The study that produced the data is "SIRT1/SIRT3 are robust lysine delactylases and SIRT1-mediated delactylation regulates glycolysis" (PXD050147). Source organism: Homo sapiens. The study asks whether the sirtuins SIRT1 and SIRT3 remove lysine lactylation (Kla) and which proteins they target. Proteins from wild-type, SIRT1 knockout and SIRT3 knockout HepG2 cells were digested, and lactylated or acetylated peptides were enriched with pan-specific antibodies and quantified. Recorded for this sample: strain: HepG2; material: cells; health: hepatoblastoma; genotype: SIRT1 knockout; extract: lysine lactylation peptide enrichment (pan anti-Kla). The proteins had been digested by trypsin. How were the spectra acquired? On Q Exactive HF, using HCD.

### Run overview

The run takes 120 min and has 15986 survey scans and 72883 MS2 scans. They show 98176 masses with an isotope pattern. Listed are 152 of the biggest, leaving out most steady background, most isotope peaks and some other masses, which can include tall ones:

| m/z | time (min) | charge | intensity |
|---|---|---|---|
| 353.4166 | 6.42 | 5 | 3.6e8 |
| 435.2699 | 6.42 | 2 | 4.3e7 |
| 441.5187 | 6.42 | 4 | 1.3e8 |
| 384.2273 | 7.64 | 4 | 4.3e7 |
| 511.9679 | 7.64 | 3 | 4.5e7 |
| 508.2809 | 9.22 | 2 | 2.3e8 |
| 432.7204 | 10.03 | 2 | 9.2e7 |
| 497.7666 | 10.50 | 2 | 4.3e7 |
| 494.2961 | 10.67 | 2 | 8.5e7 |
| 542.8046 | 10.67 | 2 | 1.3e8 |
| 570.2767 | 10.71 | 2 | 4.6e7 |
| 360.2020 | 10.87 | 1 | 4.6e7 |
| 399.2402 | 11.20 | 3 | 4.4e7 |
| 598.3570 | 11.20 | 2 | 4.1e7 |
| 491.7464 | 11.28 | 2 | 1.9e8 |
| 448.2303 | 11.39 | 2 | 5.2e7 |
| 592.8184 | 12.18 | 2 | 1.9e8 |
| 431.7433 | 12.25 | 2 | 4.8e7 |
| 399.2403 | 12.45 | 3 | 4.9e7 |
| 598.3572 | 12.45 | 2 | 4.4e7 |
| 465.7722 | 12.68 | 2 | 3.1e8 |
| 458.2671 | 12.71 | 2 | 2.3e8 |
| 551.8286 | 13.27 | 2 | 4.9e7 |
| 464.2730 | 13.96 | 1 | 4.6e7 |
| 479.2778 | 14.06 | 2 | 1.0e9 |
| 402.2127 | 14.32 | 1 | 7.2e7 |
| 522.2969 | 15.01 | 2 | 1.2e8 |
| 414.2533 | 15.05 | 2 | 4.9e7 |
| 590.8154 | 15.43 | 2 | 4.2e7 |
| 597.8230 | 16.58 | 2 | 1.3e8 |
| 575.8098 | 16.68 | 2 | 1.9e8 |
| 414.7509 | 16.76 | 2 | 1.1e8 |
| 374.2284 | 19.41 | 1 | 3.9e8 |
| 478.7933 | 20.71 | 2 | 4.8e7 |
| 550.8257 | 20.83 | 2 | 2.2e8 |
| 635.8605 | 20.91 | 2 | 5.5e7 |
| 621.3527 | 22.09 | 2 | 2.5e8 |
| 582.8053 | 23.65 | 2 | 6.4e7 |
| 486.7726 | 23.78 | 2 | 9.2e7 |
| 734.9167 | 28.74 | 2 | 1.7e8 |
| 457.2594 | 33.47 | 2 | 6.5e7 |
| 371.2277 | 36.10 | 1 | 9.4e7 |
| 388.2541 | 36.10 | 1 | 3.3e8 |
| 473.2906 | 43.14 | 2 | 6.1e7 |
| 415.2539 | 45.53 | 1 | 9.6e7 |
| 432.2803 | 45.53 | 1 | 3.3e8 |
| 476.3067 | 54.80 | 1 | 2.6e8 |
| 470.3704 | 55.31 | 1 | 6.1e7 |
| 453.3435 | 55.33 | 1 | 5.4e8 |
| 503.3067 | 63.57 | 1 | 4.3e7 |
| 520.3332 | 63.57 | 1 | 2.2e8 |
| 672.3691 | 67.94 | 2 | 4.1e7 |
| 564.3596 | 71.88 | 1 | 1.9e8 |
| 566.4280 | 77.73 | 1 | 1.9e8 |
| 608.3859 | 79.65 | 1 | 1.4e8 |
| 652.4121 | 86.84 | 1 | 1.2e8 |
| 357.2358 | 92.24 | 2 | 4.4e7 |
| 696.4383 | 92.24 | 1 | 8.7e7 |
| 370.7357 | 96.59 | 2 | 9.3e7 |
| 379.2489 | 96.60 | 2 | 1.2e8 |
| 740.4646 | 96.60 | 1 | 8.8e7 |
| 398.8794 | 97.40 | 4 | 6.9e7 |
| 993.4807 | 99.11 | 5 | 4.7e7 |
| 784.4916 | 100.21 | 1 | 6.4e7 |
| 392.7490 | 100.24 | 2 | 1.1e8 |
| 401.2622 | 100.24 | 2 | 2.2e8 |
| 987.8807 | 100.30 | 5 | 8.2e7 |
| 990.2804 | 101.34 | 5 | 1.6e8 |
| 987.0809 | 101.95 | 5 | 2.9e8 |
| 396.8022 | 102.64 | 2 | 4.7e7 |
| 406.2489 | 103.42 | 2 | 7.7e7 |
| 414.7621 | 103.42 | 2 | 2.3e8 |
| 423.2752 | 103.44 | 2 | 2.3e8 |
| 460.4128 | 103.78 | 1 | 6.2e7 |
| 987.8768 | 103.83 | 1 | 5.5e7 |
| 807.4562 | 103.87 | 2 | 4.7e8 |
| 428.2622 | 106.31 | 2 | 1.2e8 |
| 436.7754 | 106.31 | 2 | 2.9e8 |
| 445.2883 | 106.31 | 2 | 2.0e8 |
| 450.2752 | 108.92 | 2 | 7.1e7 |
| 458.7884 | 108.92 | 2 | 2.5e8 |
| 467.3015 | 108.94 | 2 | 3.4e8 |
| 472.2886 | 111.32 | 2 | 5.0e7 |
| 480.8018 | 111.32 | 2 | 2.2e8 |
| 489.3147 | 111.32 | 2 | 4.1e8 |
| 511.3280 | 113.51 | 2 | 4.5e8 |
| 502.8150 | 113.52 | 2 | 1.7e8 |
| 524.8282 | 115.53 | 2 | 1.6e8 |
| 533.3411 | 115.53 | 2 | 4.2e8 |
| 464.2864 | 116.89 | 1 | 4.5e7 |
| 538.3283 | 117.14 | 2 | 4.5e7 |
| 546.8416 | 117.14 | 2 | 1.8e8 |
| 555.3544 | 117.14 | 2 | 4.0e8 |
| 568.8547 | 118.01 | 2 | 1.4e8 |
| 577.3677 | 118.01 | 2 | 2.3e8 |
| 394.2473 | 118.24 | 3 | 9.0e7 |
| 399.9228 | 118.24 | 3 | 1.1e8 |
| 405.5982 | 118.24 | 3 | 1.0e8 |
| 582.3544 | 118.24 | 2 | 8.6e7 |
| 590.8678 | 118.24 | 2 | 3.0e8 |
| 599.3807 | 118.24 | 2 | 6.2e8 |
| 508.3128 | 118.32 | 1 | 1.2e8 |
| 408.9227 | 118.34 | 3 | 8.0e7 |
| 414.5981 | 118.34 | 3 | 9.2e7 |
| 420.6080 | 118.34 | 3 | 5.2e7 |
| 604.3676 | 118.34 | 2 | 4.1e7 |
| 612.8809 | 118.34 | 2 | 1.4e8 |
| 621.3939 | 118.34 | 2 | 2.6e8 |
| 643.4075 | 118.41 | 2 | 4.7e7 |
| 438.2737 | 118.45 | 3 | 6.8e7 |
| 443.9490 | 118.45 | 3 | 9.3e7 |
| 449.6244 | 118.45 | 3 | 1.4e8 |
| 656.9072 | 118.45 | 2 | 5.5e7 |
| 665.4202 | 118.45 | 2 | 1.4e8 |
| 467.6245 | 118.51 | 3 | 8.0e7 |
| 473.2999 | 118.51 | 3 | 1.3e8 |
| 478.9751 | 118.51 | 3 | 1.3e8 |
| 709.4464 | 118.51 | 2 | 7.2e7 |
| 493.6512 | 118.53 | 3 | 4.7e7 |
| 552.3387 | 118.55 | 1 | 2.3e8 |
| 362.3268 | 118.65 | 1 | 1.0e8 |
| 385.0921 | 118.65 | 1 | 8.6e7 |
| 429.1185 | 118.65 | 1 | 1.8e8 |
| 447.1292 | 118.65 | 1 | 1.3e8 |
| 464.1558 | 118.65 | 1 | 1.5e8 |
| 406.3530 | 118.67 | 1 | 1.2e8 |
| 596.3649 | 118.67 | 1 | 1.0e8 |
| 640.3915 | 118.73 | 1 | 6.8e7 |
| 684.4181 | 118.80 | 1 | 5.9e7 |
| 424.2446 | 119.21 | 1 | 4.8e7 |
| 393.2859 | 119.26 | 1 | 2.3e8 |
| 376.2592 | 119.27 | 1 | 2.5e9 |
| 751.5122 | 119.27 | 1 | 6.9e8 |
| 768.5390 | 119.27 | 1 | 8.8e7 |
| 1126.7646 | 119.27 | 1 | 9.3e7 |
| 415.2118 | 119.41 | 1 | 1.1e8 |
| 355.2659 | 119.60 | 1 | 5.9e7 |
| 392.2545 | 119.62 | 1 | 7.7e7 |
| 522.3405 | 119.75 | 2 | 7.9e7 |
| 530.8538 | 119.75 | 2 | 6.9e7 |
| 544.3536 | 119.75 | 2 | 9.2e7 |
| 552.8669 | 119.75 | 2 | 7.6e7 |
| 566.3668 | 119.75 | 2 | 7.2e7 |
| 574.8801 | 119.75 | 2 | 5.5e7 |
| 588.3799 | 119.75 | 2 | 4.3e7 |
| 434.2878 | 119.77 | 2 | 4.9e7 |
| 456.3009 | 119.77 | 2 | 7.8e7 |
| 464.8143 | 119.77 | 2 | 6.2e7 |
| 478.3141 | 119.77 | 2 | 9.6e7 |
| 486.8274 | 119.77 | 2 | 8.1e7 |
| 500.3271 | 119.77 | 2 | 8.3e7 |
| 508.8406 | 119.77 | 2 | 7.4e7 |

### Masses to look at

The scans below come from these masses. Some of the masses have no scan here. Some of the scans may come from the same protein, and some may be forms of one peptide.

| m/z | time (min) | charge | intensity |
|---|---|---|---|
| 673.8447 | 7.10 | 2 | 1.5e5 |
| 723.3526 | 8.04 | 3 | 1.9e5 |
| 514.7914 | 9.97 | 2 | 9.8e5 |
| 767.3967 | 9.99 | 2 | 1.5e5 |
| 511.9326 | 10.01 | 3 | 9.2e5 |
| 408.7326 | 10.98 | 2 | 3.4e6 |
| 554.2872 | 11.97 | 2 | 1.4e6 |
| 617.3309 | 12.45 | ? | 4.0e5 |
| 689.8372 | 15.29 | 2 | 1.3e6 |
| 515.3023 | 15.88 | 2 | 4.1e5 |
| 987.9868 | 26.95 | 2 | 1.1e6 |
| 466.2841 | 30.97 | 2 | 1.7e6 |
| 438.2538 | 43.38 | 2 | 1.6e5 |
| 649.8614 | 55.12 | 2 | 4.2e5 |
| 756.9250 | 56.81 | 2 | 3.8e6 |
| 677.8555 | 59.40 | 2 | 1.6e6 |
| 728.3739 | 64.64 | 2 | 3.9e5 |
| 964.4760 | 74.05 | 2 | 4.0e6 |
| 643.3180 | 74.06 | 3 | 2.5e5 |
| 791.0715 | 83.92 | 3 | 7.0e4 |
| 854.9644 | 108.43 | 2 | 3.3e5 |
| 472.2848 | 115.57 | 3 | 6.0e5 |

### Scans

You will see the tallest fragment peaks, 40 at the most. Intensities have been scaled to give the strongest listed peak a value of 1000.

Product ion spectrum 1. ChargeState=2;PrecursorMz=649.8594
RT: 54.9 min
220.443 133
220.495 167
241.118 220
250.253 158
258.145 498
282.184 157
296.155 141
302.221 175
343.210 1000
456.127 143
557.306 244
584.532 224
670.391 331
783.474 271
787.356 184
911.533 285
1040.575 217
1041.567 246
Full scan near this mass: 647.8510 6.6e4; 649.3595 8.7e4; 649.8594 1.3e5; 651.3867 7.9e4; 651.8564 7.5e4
Assigned peaks: y3+ at 343.210 | b2+ at 258.145 | y6+ at 670.391 | y9+ at 911.533 | y7+ at 783.474 | y5+ at 557.306 | b2-NH3+ at 241.118 | y10+ at 1040.575
Sequence: GK[Lactyl]EGAIIVDPAR picked at isotope +1 (fairly high, 90%)
Protein: Protein unc-45 homolog A (UNC45A, Q9H3U1)

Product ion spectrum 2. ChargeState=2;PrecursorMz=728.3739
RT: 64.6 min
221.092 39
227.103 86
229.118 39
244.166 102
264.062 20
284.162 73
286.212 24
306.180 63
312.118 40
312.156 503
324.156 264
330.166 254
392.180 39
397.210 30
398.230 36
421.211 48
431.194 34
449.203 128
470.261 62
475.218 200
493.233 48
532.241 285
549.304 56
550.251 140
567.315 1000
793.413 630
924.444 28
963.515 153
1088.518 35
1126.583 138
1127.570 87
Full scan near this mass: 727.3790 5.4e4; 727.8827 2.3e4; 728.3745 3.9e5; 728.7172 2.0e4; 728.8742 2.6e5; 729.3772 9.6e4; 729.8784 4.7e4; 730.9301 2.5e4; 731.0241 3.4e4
Assigned peaks: y5+ at 567.315 | y7+ at 793.413 | b2-H2O+ at 312.156 | b4-H2O+ at 532.241 | int(PEP) at 324.156 | b2+ at 330.166 | b3-H2O+ at 475.218 | y9+ at 963.515 | b4+ at 550.251 | y10+ at 1126.583 | y2+ at 244.166 | int(PE) at 227.103 | y4+ at 470.261 | y5-H2O+ at 549.304 | int(K[Lactyl]YG) at 421.211 | b3+ at 493.233 | int(YG) at 221.092 | y7++ at 397.210
Sequence: EK[Lactyl]YGIPEPPEPK (fairly high, 90%)
Protein: RNA-binding protein 10 (RBM10, P98175) (or a close relative)

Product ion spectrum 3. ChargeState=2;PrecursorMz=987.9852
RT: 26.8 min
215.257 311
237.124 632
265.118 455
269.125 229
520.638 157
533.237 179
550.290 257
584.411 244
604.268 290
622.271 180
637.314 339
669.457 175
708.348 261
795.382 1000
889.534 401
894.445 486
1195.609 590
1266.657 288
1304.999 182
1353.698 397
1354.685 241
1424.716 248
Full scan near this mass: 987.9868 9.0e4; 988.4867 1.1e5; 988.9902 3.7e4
Assigned peaks: y9+ at 795.382 | a2+ at 237.124 | y12+ at 1195.609 | y10+ at 894.445 | b2+ at 265.118 | y14+ at 1353.698 | y7+ at 637.314 | b7-H2O+ at 604.268 | y13+ at 1266.657 | y8+ at 708.348 | y6+ at 550.290 | y15+ at 1424.716 | b7+ at 622.271 | b6-H2O+ at 533.237
Sequence: TYAGGTASATK[Lactyl]VSASSGATSK (medium, 75%); anything else (very low, 25%)
Protein: Isoform 5 of Calpastatin (CAST, P20810-5), if the peptide is right

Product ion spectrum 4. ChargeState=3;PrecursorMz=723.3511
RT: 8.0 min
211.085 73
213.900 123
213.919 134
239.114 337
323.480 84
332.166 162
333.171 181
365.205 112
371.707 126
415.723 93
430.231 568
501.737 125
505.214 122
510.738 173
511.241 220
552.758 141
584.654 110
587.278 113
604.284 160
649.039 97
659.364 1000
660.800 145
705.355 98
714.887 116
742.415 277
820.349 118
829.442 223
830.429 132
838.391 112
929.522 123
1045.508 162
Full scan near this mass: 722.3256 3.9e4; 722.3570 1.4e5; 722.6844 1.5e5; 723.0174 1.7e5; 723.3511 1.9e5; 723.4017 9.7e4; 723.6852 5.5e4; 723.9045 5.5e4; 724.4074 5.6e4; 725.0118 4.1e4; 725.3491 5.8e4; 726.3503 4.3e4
Assigned peaks: y4+ at 430.231 | b2+ at 239.114 | y7+ at 742.415 | y8+ at 829.442 | b8++ iso1 at 511.241 | y3+ at 333.171 | b8++ at 510.738 | y10+ at 1045.508 | b5+ at 604.284 | b11-NH3++ at 660.800 | b9-NH3++ at 552.758 | y7++ at 371.707 | b8-H2O++ at 501.737 | b4+ at 505.214 | b7+ at 820.349
Sequence: THEHVSEK[Lactyl]TSESPSKPGEK picked at isotope +2 (fairly high, 90%)
Protein: Isoform 5 of Calpastatin (CAST, P20810-5)

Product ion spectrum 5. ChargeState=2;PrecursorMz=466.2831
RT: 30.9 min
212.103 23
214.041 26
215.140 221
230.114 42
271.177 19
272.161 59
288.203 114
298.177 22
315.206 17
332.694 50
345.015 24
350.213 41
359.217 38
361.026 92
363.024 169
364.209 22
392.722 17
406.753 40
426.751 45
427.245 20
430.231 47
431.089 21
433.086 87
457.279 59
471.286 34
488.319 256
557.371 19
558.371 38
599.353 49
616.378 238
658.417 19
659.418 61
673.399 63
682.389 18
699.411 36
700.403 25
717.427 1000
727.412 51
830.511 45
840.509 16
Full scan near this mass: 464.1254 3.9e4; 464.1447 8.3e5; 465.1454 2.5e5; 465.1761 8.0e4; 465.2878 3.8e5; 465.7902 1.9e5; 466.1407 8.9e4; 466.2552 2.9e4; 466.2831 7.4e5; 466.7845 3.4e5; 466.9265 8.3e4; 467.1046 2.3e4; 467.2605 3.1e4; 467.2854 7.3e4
Assigned peaks: y5+ at 717.427 | y3+ at 488.319 | y4+ at 616.378 | b2+ at 215.140 | y2+ at 288.203 | precursor-H2O++ at 457.279 | y4-NH3+ at 599.353 | int(TQK[Lactyl]) at 430.231 | y6+ at 830.511 | int(TQ) at 230.114 | y5-H2O++ at 350.213 | y6-H2O++ at 406.753 | y5++ at 359.217 | y5-H2O+ at 699.411 | y5-NH3+ at 700.403 | int(TQ-H2O) at 212.103 | b3-H2O+ at 298.177 | y2-NH3+ at 271.177
Sequence: TLTQK[Lactyl]LR (fairly high, 90%)
Protein: MKI67 FHA domain-interacting nucleolar phosphoprotein (NIFK, Q9BYG3)

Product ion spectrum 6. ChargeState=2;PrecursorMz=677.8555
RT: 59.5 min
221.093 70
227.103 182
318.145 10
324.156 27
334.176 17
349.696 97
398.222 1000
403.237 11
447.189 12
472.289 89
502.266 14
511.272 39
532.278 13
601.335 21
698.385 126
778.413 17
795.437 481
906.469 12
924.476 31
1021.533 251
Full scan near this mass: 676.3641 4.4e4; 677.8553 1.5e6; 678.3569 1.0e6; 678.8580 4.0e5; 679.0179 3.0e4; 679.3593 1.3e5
Assigned peaks: y6++ at 398.222 | y6+ at 795.437 | y8+ at 1021.533 | int(PE) at 227.103 | y5+ at 698.385 | y5++ at 349.696 | y3+ at 472.289 | b2+ at 221.093 | y8++ at 511.272 | y7+ at 924.476 | int(PEP) at 324.156 | y4+ at 601.335 | y6-NH3+ at 778.413 | b3+ at 334.176 | y8-H2O++ at 502.266 | y7-H2O+ at 906.469
Sequence: YGIPEPPEPK[Lactyl]R (fairly high, 90%)
Protein: RNA-binding protein 10 (RBM10, P98175) (or a close relative)

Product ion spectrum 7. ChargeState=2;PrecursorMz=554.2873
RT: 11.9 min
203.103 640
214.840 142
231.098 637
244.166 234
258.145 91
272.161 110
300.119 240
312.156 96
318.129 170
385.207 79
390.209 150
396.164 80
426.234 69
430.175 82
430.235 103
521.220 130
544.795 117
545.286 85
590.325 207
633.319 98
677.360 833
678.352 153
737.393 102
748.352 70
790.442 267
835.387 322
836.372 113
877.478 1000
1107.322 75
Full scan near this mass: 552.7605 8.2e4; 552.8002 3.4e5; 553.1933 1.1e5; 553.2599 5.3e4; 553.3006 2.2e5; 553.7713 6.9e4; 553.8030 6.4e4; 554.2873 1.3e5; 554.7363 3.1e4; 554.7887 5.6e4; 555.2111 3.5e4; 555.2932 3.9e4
Assigned peaks: y7+ at 877.478 | y5+ at 677.360 | a2+ at 203.103 | b2+ at 231.098 | y6+ at 790.442 | b3-H2O+ at 300.119 | y4+ at 590.325 | b3+ at 318.129 | y3+ at 390.209 | y7-H2O++ at 430.235 | precursor-H2O++ at 545.286
Sequence: TESISK[Lactyl]TNR (fairly high, 90%)
Protein: MKI67 FHA domain-interacting nucleolar phosphoprotein (NIFK, Q9BYG3)

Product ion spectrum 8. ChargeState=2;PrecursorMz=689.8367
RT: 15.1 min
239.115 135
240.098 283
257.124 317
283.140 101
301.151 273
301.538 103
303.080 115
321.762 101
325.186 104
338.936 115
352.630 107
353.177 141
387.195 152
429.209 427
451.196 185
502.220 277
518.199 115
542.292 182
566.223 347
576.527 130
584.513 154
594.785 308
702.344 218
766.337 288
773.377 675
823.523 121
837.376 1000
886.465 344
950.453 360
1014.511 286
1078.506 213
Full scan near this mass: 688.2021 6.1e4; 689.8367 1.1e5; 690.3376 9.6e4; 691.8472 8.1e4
Assigned peaks: y6+ at 837.376 | y6-CH4SO+ at 773.377 | b4+ at 429.209 | y7+ at 950.453 | y4+ at 566.223 | y7-CH4SO+ at 886.465 | int(QQ) at 257.124 | y9-H2O++ at 594.785 | y5+ at 766.337 | b3+ at 301.151 | y5-CH4SO+ at 702.344 | y3+ at 451.196 | b5+ at 542.292 | y3-CH4SO+ at 387.195 | b3-H2O+ at 283.140
Sequence: TAQQIAK[Lactyl]DM[Oxidation]ER (fairly high, 90%)
Protein: RNA-binding protein 10 (RBM10, P98175) (or a close relative)

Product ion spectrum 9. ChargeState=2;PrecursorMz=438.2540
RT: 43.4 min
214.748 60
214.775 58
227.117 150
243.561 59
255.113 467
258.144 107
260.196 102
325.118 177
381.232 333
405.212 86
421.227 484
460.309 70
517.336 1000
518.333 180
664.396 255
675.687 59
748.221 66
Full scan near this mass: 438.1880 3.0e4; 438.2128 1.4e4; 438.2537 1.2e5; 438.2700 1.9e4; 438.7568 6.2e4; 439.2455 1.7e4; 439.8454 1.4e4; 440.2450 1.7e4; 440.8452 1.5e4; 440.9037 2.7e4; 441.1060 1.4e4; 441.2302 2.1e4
Assigned peaks: y4+ at 517.336 | y6++ at 381.232 | y5+ at 664.396 | int(GK[Lactyl]) at 258.144 | y2+ at 260.196 | int(FGK[Lactyl]) at 405.212 | y3+ at 460.309
Sequence: NPFGK[Lactyl]LK (fairly high, 85%); anything else (very low, 15%)
Protein: Rab11 family-interacting protein 1 (RAB11FIP1, Q6WKZ4)

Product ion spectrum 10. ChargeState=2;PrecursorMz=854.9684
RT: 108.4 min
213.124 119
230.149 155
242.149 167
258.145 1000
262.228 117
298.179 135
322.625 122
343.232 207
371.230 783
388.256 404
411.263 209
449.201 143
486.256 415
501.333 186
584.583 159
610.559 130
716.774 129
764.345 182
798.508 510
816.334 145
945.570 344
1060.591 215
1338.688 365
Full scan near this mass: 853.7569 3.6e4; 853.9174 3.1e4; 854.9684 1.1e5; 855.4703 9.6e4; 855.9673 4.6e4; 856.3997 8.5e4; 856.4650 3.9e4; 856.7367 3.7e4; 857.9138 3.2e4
Assigned peaks: b2+ at 258.145 | b3+ at 371.230 | y7+ at 798.508 | b4+ at 486.256 | y3+ at 388.256 | y11+ at 1338.688 | y8+ at 945.570 | y9+ at 1060.591 | int(PSLI) at 411.263 | a3+ at 343.232 | y4+ at 501.333 | b6+ at 764.345 | int(LQ) at 242.149 | a2+ at 230.149 | int(GIDY) at 449.201
Sequence: K[Lactyl]GIDYDFPSLILQK (fairly high, 90%)
Protein: MKI67 FHA domain-interacting nucleolar phosphoprotein (NIFK, Q9BYG3)

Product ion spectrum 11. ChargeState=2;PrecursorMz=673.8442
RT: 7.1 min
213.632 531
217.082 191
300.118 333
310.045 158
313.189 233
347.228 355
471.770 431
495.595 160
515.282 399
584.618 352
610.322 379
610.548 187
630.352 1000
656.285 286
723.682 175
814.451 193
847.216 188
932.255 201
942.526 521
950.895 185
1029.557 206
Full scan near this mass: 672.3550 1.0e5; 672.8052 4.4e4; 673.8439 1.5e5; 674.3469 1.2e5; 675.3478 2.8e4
Assigned peaks: y5+ at 630.352 | y8+ at 942.526 | y8++ at 471.770 | y9++ at 515.282 | y2+ at 347.228 | b3-H2O+ at 300.118 | int(PSK) at 313.189 | y9+ at 1029.557 | int(SE) at 217.082
Sequence: TSESPSKPGEK[Lactyl]K (very low, 30%); TSESPSKPGEKK[Lactyl] (very low, 5%); anything else (medium, 65%)
Positional isomers that this scan does not fully resolve.
Protein: Isoform 5 of Calpastatin (CAST, P20810-5), if the peptide is right

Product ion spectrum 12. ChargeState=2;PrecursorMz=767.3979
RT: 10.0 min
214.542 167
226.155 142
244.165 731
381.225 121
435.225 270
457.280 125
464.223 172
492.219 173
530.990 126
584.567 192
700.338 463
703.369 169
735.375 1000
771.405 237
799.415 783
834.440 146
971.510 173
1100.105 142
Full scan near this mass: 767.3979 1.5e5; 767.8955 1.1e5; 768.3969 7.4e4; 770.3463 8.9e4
Assigned peaks: y6+ at 735.375 | b6+ at 799.415 | y2+ at 244.165 | b5+ at 700.338 | b3+ at 435.225 | y8+ at 971.510 | int(PEQH) at 492.219 | y7+ at 834.440 | y2-H2O+ at 226.155 | y3+ at 381.225
Sequence: YAK[Lactyl]QHVPEQHPK (medium, 70%); anything else (very low, 30%)
Protein: Protein unc-45 homolog A (UNC45A, Q9H3U1), if the peptide is right

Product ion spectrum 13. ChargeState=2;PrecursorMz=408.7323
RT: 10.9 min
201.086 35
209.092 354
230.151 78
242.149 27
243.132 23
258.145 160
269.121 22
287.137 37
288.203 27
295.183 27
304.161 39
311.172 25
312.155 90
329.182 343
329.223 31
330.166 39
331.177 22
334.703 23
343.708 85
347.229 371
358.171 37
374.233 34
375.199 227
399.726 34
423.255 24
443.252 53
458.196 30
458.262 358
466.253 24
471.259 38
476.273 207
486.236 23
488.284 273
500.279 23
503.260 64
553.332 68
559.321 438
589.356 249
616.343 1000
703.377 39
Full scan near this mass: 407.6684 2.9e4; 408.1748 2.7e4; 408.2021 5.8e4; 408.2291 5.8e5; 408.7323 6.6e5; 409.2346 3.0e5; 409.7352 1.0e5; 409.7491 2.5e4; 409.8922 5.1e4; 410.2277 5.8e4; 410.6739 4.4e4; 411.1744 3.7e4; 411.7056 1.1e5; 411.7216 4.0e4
Assigned peaks: y6+ at 616.343 | y5+ at 559.321 | b3+ at 329.182 | y4+ at 488.284 | y3+ at 375.199 | b2+ at 258.145 | b3-NH3+ at 312.155 | a2+ at 230.151 | y2+ at 304.161 | y4-NH3+ at 471.259 | y2-NH3+ at 287.137 | y3-NH3+ at 358.171 | int(AE) at 201.086 | precursor-H2O++ at 399.726 | int(GAL) at 242.149 | b3-H2O+ at 311.172
Sequence: K[Lactyl]GALAER (fairly high, 90%)
Protein: RNA-binding protein 10 (RBM10, P98175) (or a close relative)

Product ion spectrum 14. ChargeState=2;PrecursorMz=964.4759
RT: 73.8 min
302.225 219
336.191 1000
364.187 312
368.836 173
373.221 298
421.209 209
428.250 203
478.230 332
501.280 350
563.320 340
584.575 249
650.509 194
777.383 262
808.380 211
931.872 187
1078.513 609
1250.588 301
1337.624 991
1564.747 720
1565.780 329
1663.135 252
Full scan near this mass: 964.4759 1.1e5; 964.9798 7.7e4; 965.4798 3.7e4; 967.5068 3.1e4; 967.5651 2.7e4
Assigned peaks: a2+ at 336.191 | y12+ at 1337.624 | y15+ at 1564.747 | y9+ at 1078.513 | y4+ at 501.280 | b4+ at 478.230 | b2+ at 364.187 | y11+ at 1250.588 | y3+ at 373.221 | y6+ at 777.383 | b3+ at 421.209
Sequence: K[Lactyl]YGGISTASVDFEQPTR (fairly high, 90%)
Protein: RNA-binding protein 10 (RBM10, P98175)

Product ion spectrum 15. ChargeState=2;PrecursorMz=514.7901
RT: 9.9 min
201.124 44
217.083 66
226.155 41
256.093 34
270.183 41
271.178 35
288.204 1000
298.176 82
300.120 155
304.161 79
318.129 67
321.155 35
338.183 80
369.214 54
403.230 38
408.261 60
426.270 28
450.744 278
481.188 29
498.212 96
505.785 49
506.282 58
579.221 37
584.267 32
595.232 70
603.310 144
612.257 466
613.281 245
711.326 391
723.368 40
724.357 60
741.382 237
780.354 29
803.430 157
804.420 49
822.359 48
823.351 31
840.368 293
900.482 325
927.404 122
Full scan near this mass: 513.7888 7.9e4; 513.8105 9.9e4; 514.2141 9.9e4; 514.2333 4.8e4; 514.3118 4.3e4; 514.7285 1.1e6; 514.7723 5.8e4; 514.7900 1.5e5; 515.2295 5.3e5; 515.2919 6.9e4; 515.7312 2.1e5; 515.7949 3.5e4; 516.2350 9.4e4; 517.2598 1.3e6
Assigned peaks: y2+ at 288.204 | y7+ at 900.482 | y7++ at 450.744 | int(PK[Lactyl]AED) at 613.281 | b6+ at 741.382 | y6+ at 803.430 | y5+ at 603.310 | int(PK[Lactyl]) at 298.176 | b3-H2O+ at 408.261 | b6-NH3+ at 724.357 | precursor-NH3++ at 506.282 | int(PK[Lactyl]A) at 369.214 | precursor-H2O++ at 505.785 | b2+ at 226.155 | int(PK[Lactyl]-CO) at 270.183 | b6-H2O+ at 723.368 | y3+ at 403.230 | y2-NH3+ at 271.178 | b3+ at 426.270
Sequence: KPK[Lactyl]AEDLR (fairly high, 90%)
Protein: PHD finger protein 14 (PHF14, O94880)

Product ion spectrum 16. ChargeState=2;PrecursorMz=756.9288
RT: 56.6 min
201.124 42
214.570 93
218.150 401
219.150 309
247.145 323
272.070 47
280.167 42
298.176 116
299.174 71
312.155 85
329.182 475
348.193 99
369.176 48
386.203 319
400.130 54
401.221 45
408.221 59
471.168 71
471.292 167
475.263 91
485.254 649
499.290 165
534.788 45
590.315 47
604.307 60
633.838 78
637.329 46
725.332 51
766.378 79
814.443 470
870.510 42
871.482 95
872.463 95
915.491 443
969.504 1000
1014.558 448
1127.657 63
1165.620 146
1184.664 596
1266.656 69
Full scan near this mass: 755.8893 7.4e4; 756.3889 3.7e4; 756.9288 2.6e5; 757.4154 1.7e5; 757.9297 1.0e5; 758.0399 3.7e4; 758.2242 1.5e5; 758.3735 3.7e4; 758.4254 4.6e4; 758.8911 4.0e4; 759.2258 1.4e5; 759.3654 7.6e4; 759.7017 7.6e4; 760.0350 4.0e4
Assigned peaks: y11+ at 1184.664 | b2+ at 329.182 | y7+ at 814.443 | y9+ at 1014.558 | y8+ at 915.491 | b3+ at 386.203 | a4+ at 471.292 | b4+ at 499.290 | int(VTP) at 298.176 | y4+ at 475.263 | b2-NH3+ at 312.155 | int(QGI) at 299.174 | y5+ at 604.307 | b3-NH3+ at 369.176 | int(VT) at 201.124 | int(VTP-H2O) at 280.167
Sequence: K[Lactyl]QGIVTPIEAQTR (fairly high, 90%)
Protein: RNA-binding protein 10 (RBM10, P98175)

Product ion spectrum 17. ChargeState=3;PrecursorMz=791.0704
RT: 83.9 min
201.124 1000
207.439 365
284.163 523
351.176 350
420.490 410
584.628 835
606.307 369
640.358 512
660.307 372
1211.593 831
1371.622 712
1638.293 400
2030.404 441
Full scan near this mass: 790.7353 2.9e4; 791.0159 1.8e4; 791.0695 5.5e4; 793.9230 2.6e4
Assigned peaks: b2+ at 201.124 | y10+ at 1211.593 | y11+ at 1371.622 | b3-H2O+ at 284.163 | y5+ at 640.358 | y10++ at 606.307
Sequence: SITAK[Lactyl]EALIC[Carbamidomethyl]PTC[Carbamidomethyl]NVTIHNR picked at isotope +1 (low, 40%); anything else (low, 60%)
Protein: Rho guanine nucleotide exchange factor 2 (ARHGEF2, Q92974), if the peptide is right

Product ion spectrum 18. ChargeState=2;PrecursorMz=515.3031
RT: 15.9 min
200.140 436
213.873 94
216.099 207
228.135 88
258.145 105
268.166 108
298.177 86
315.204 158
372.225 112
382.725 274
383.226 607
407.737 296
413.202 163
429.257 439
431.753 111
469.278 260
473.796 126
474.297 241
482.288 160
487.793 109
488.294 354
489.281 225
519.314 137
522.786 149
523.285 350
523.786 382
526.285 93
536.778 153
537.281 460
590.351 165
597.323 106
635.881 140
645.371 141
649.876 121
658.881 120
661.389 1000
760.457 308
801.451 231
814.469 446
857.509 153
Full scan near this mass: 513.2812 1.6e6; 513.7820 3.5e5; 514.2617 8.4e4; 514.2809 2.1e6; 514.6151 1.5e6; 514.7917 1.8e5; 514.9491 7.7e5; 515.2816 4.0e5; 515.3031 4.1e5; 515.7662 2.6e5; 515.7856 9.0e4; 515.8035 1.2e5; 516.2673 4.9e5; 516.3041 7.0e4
Assigned peaks: y6+ at 661.389 | y8++ at 429.257 | y7+ at 760.457 | y5+ at 590.351 | y8+ at 857.509 | y4+ at 519.314 | int(PVA) at 268.166 | int(TPV) at 298.177
Sequence: ATPVAAAK[Lactyl]TK (medium, 70%); ATPVAAAKTK[Lactyl] (very low, 15%)
Positional isomers that this scan does not fully resolve.
Protein: Microtubule-associated protein 1S (MAP1S, Q66K74)

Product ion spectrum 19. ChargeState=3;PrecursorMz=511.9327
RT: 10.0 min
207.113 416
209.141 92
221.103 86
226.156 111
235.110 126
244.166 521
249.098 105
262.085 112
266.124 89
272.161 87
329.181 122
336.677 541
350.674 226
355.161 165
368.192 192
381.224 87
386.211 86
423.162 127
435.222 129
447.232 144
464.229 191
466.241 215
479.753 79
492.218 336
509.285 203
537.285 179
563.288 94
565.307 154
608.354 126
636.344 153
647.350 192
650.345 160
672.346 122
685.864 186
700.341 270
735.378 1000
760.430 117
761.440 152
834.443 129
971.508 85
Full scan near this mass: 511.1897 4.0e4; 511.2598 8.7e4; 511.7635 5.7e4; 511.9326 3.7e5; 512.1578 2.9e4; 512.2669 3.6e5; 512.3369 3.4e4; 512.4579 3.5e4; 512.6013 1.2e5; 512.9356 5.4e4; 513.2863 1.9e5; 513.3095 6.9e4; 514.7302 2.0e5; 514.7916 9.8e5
Assigned peaks: y6+ at 735.378 | y2+ at 244.166 | a2+ at 207.113 | int(PEQH) at 492.218 | b5+ at 700.341 | b5++ at 350.674 | int(K[Lactyl]QH) at 466.241 | y4+ at 509.285 | y6++ at 368.192 | y11++ at 685.864 | int(PEQ) at 355.161 | y10++ at 650.345 | int(K[Lactyl]QHV) at 565.307 | y7+ at 834.443 | b3+ at 435.222 | b2+ at 235.110 | a5+ at 672.346 | int(K[Lactyl]Q) at 329.181 | y2-H2O+ at 226.156 | b4+ at 563.288 | int(QH) at 266.124 | int(AK[Lactyl]) at 272.161 | y3+ at 381.224 | y8+ at 971.508
Sequence: YAK[Lactyl]QHVPEQHPK (medium, 70%); anything else (very low, 30%)
Protein: Protein unc-45 homolog A (UNC45A, Q9H3U1), if the peptide is right

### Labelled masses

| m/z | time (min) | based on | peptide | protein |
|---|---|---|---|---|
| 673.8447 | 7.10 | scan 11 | TSESPSKPGEK[Lactyl]K (only a guess) | CAST, if the peptide is right |
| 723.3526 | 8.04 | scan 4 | THEHVSEK[Lactyl]TSESPSKPGEK picked at isotope +2 | CAST |
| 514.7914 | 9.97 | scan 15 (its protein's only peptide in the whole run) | KPK[Lactyl]AEDLR | PHF14 (rests on one peptide) |
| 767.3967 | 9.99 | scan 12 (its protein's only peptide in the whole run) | YAK[Lactyl]QHVPEQHPK (uncertain) | UNC45A, if the peptide is right (rests on one peptide) |
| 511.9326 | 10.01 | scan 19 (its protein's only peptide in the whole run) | YAK[Lactyl]QHVPEQHPK (uncertain) | UNC45A, if the peptide is right (rests on one peptide) |
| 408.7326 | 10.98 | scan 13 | K[Lactyl]GALAER | RBM10 (or a close relative) |
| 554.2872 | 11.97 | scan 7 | TESISK[Lactyl]TNR | NIFK |
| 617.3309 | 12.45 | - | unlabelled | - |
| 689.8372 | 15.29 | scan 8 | TAQQIAK[Lactyl]DM[Oxidation]ER | RBM10 (or a close relative) |
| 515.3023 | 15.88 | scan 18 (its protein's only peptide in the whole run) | ATPVAAAK[Lactyl]TK (site uncertain) | MAP1S (rests on one peptide) |
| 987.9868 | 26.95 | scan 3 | TYAGGTASATK[Lactyl]VSASSGATSK (uncertain) | CAST, if the peptide is right |
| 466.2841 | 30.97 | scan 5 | TLTQK[Lactyl]LR | NIFK |
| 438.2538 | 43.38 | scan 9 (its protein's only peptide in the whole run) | NPFGK[Lactyl]LK | RAB11FIP1 (rests on one peptide) |
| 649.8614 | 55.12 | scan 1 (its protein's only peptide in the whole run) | GK[Lactyl]EGAIIVDPAR picked at isotope +1 | UNC45A (rests on one peptide) |
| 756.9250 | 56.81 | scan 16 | K[Lactyl]QGIVTPIEAQTR | RBM10 |
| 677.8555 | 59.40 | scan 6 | YGIPEPPEPK[Lactyl]R | RBM10 (or a close relative) |
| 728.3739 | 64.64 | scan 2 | EK[Lactyl]YGIPEPPEPK | RBM10 (or a close relative) |
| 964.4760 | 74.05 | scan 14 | K[Lactyl]YGGISTASVDFEQPTR | RBM10 |
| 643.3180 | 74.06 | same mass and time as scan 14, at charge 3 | K[Lactyl]YGGISTASVDFEQPTR | RBM10 |
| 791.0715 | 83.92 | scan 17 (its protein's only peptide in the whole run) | SITAK[Lactyl]EALIC[Carbamidomethyl]PTC[Carbamidomethyl]NVTIHNR picked at isotope +1 (only a guess) | ARHGEF2, if the peptide is right (rests on one peptide) |
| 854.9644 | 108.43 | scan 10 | K[Lactyl]GIDYDFPSLILQK | NIFK |
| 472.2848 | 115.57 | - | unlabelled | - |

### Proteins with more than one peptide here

- Scans 2, 6, 8, 13, 14 and 16: 6 peptides of RNA-binding protein 10 (RBM10, P98175). These scans cover residues 647-657, 700-706, 823-835, 837-853 and 881-893 of its 930 residues. 4 of the peptides could also come from a close relative.
- Scans 5, 7 and 10: 3 peptides of MKI67 FHA domain-interacting nucleolar phosphoprotein (NIFK, Q9BYG3). These scans cover residues 154-160 and 179-201 of its 293 residues.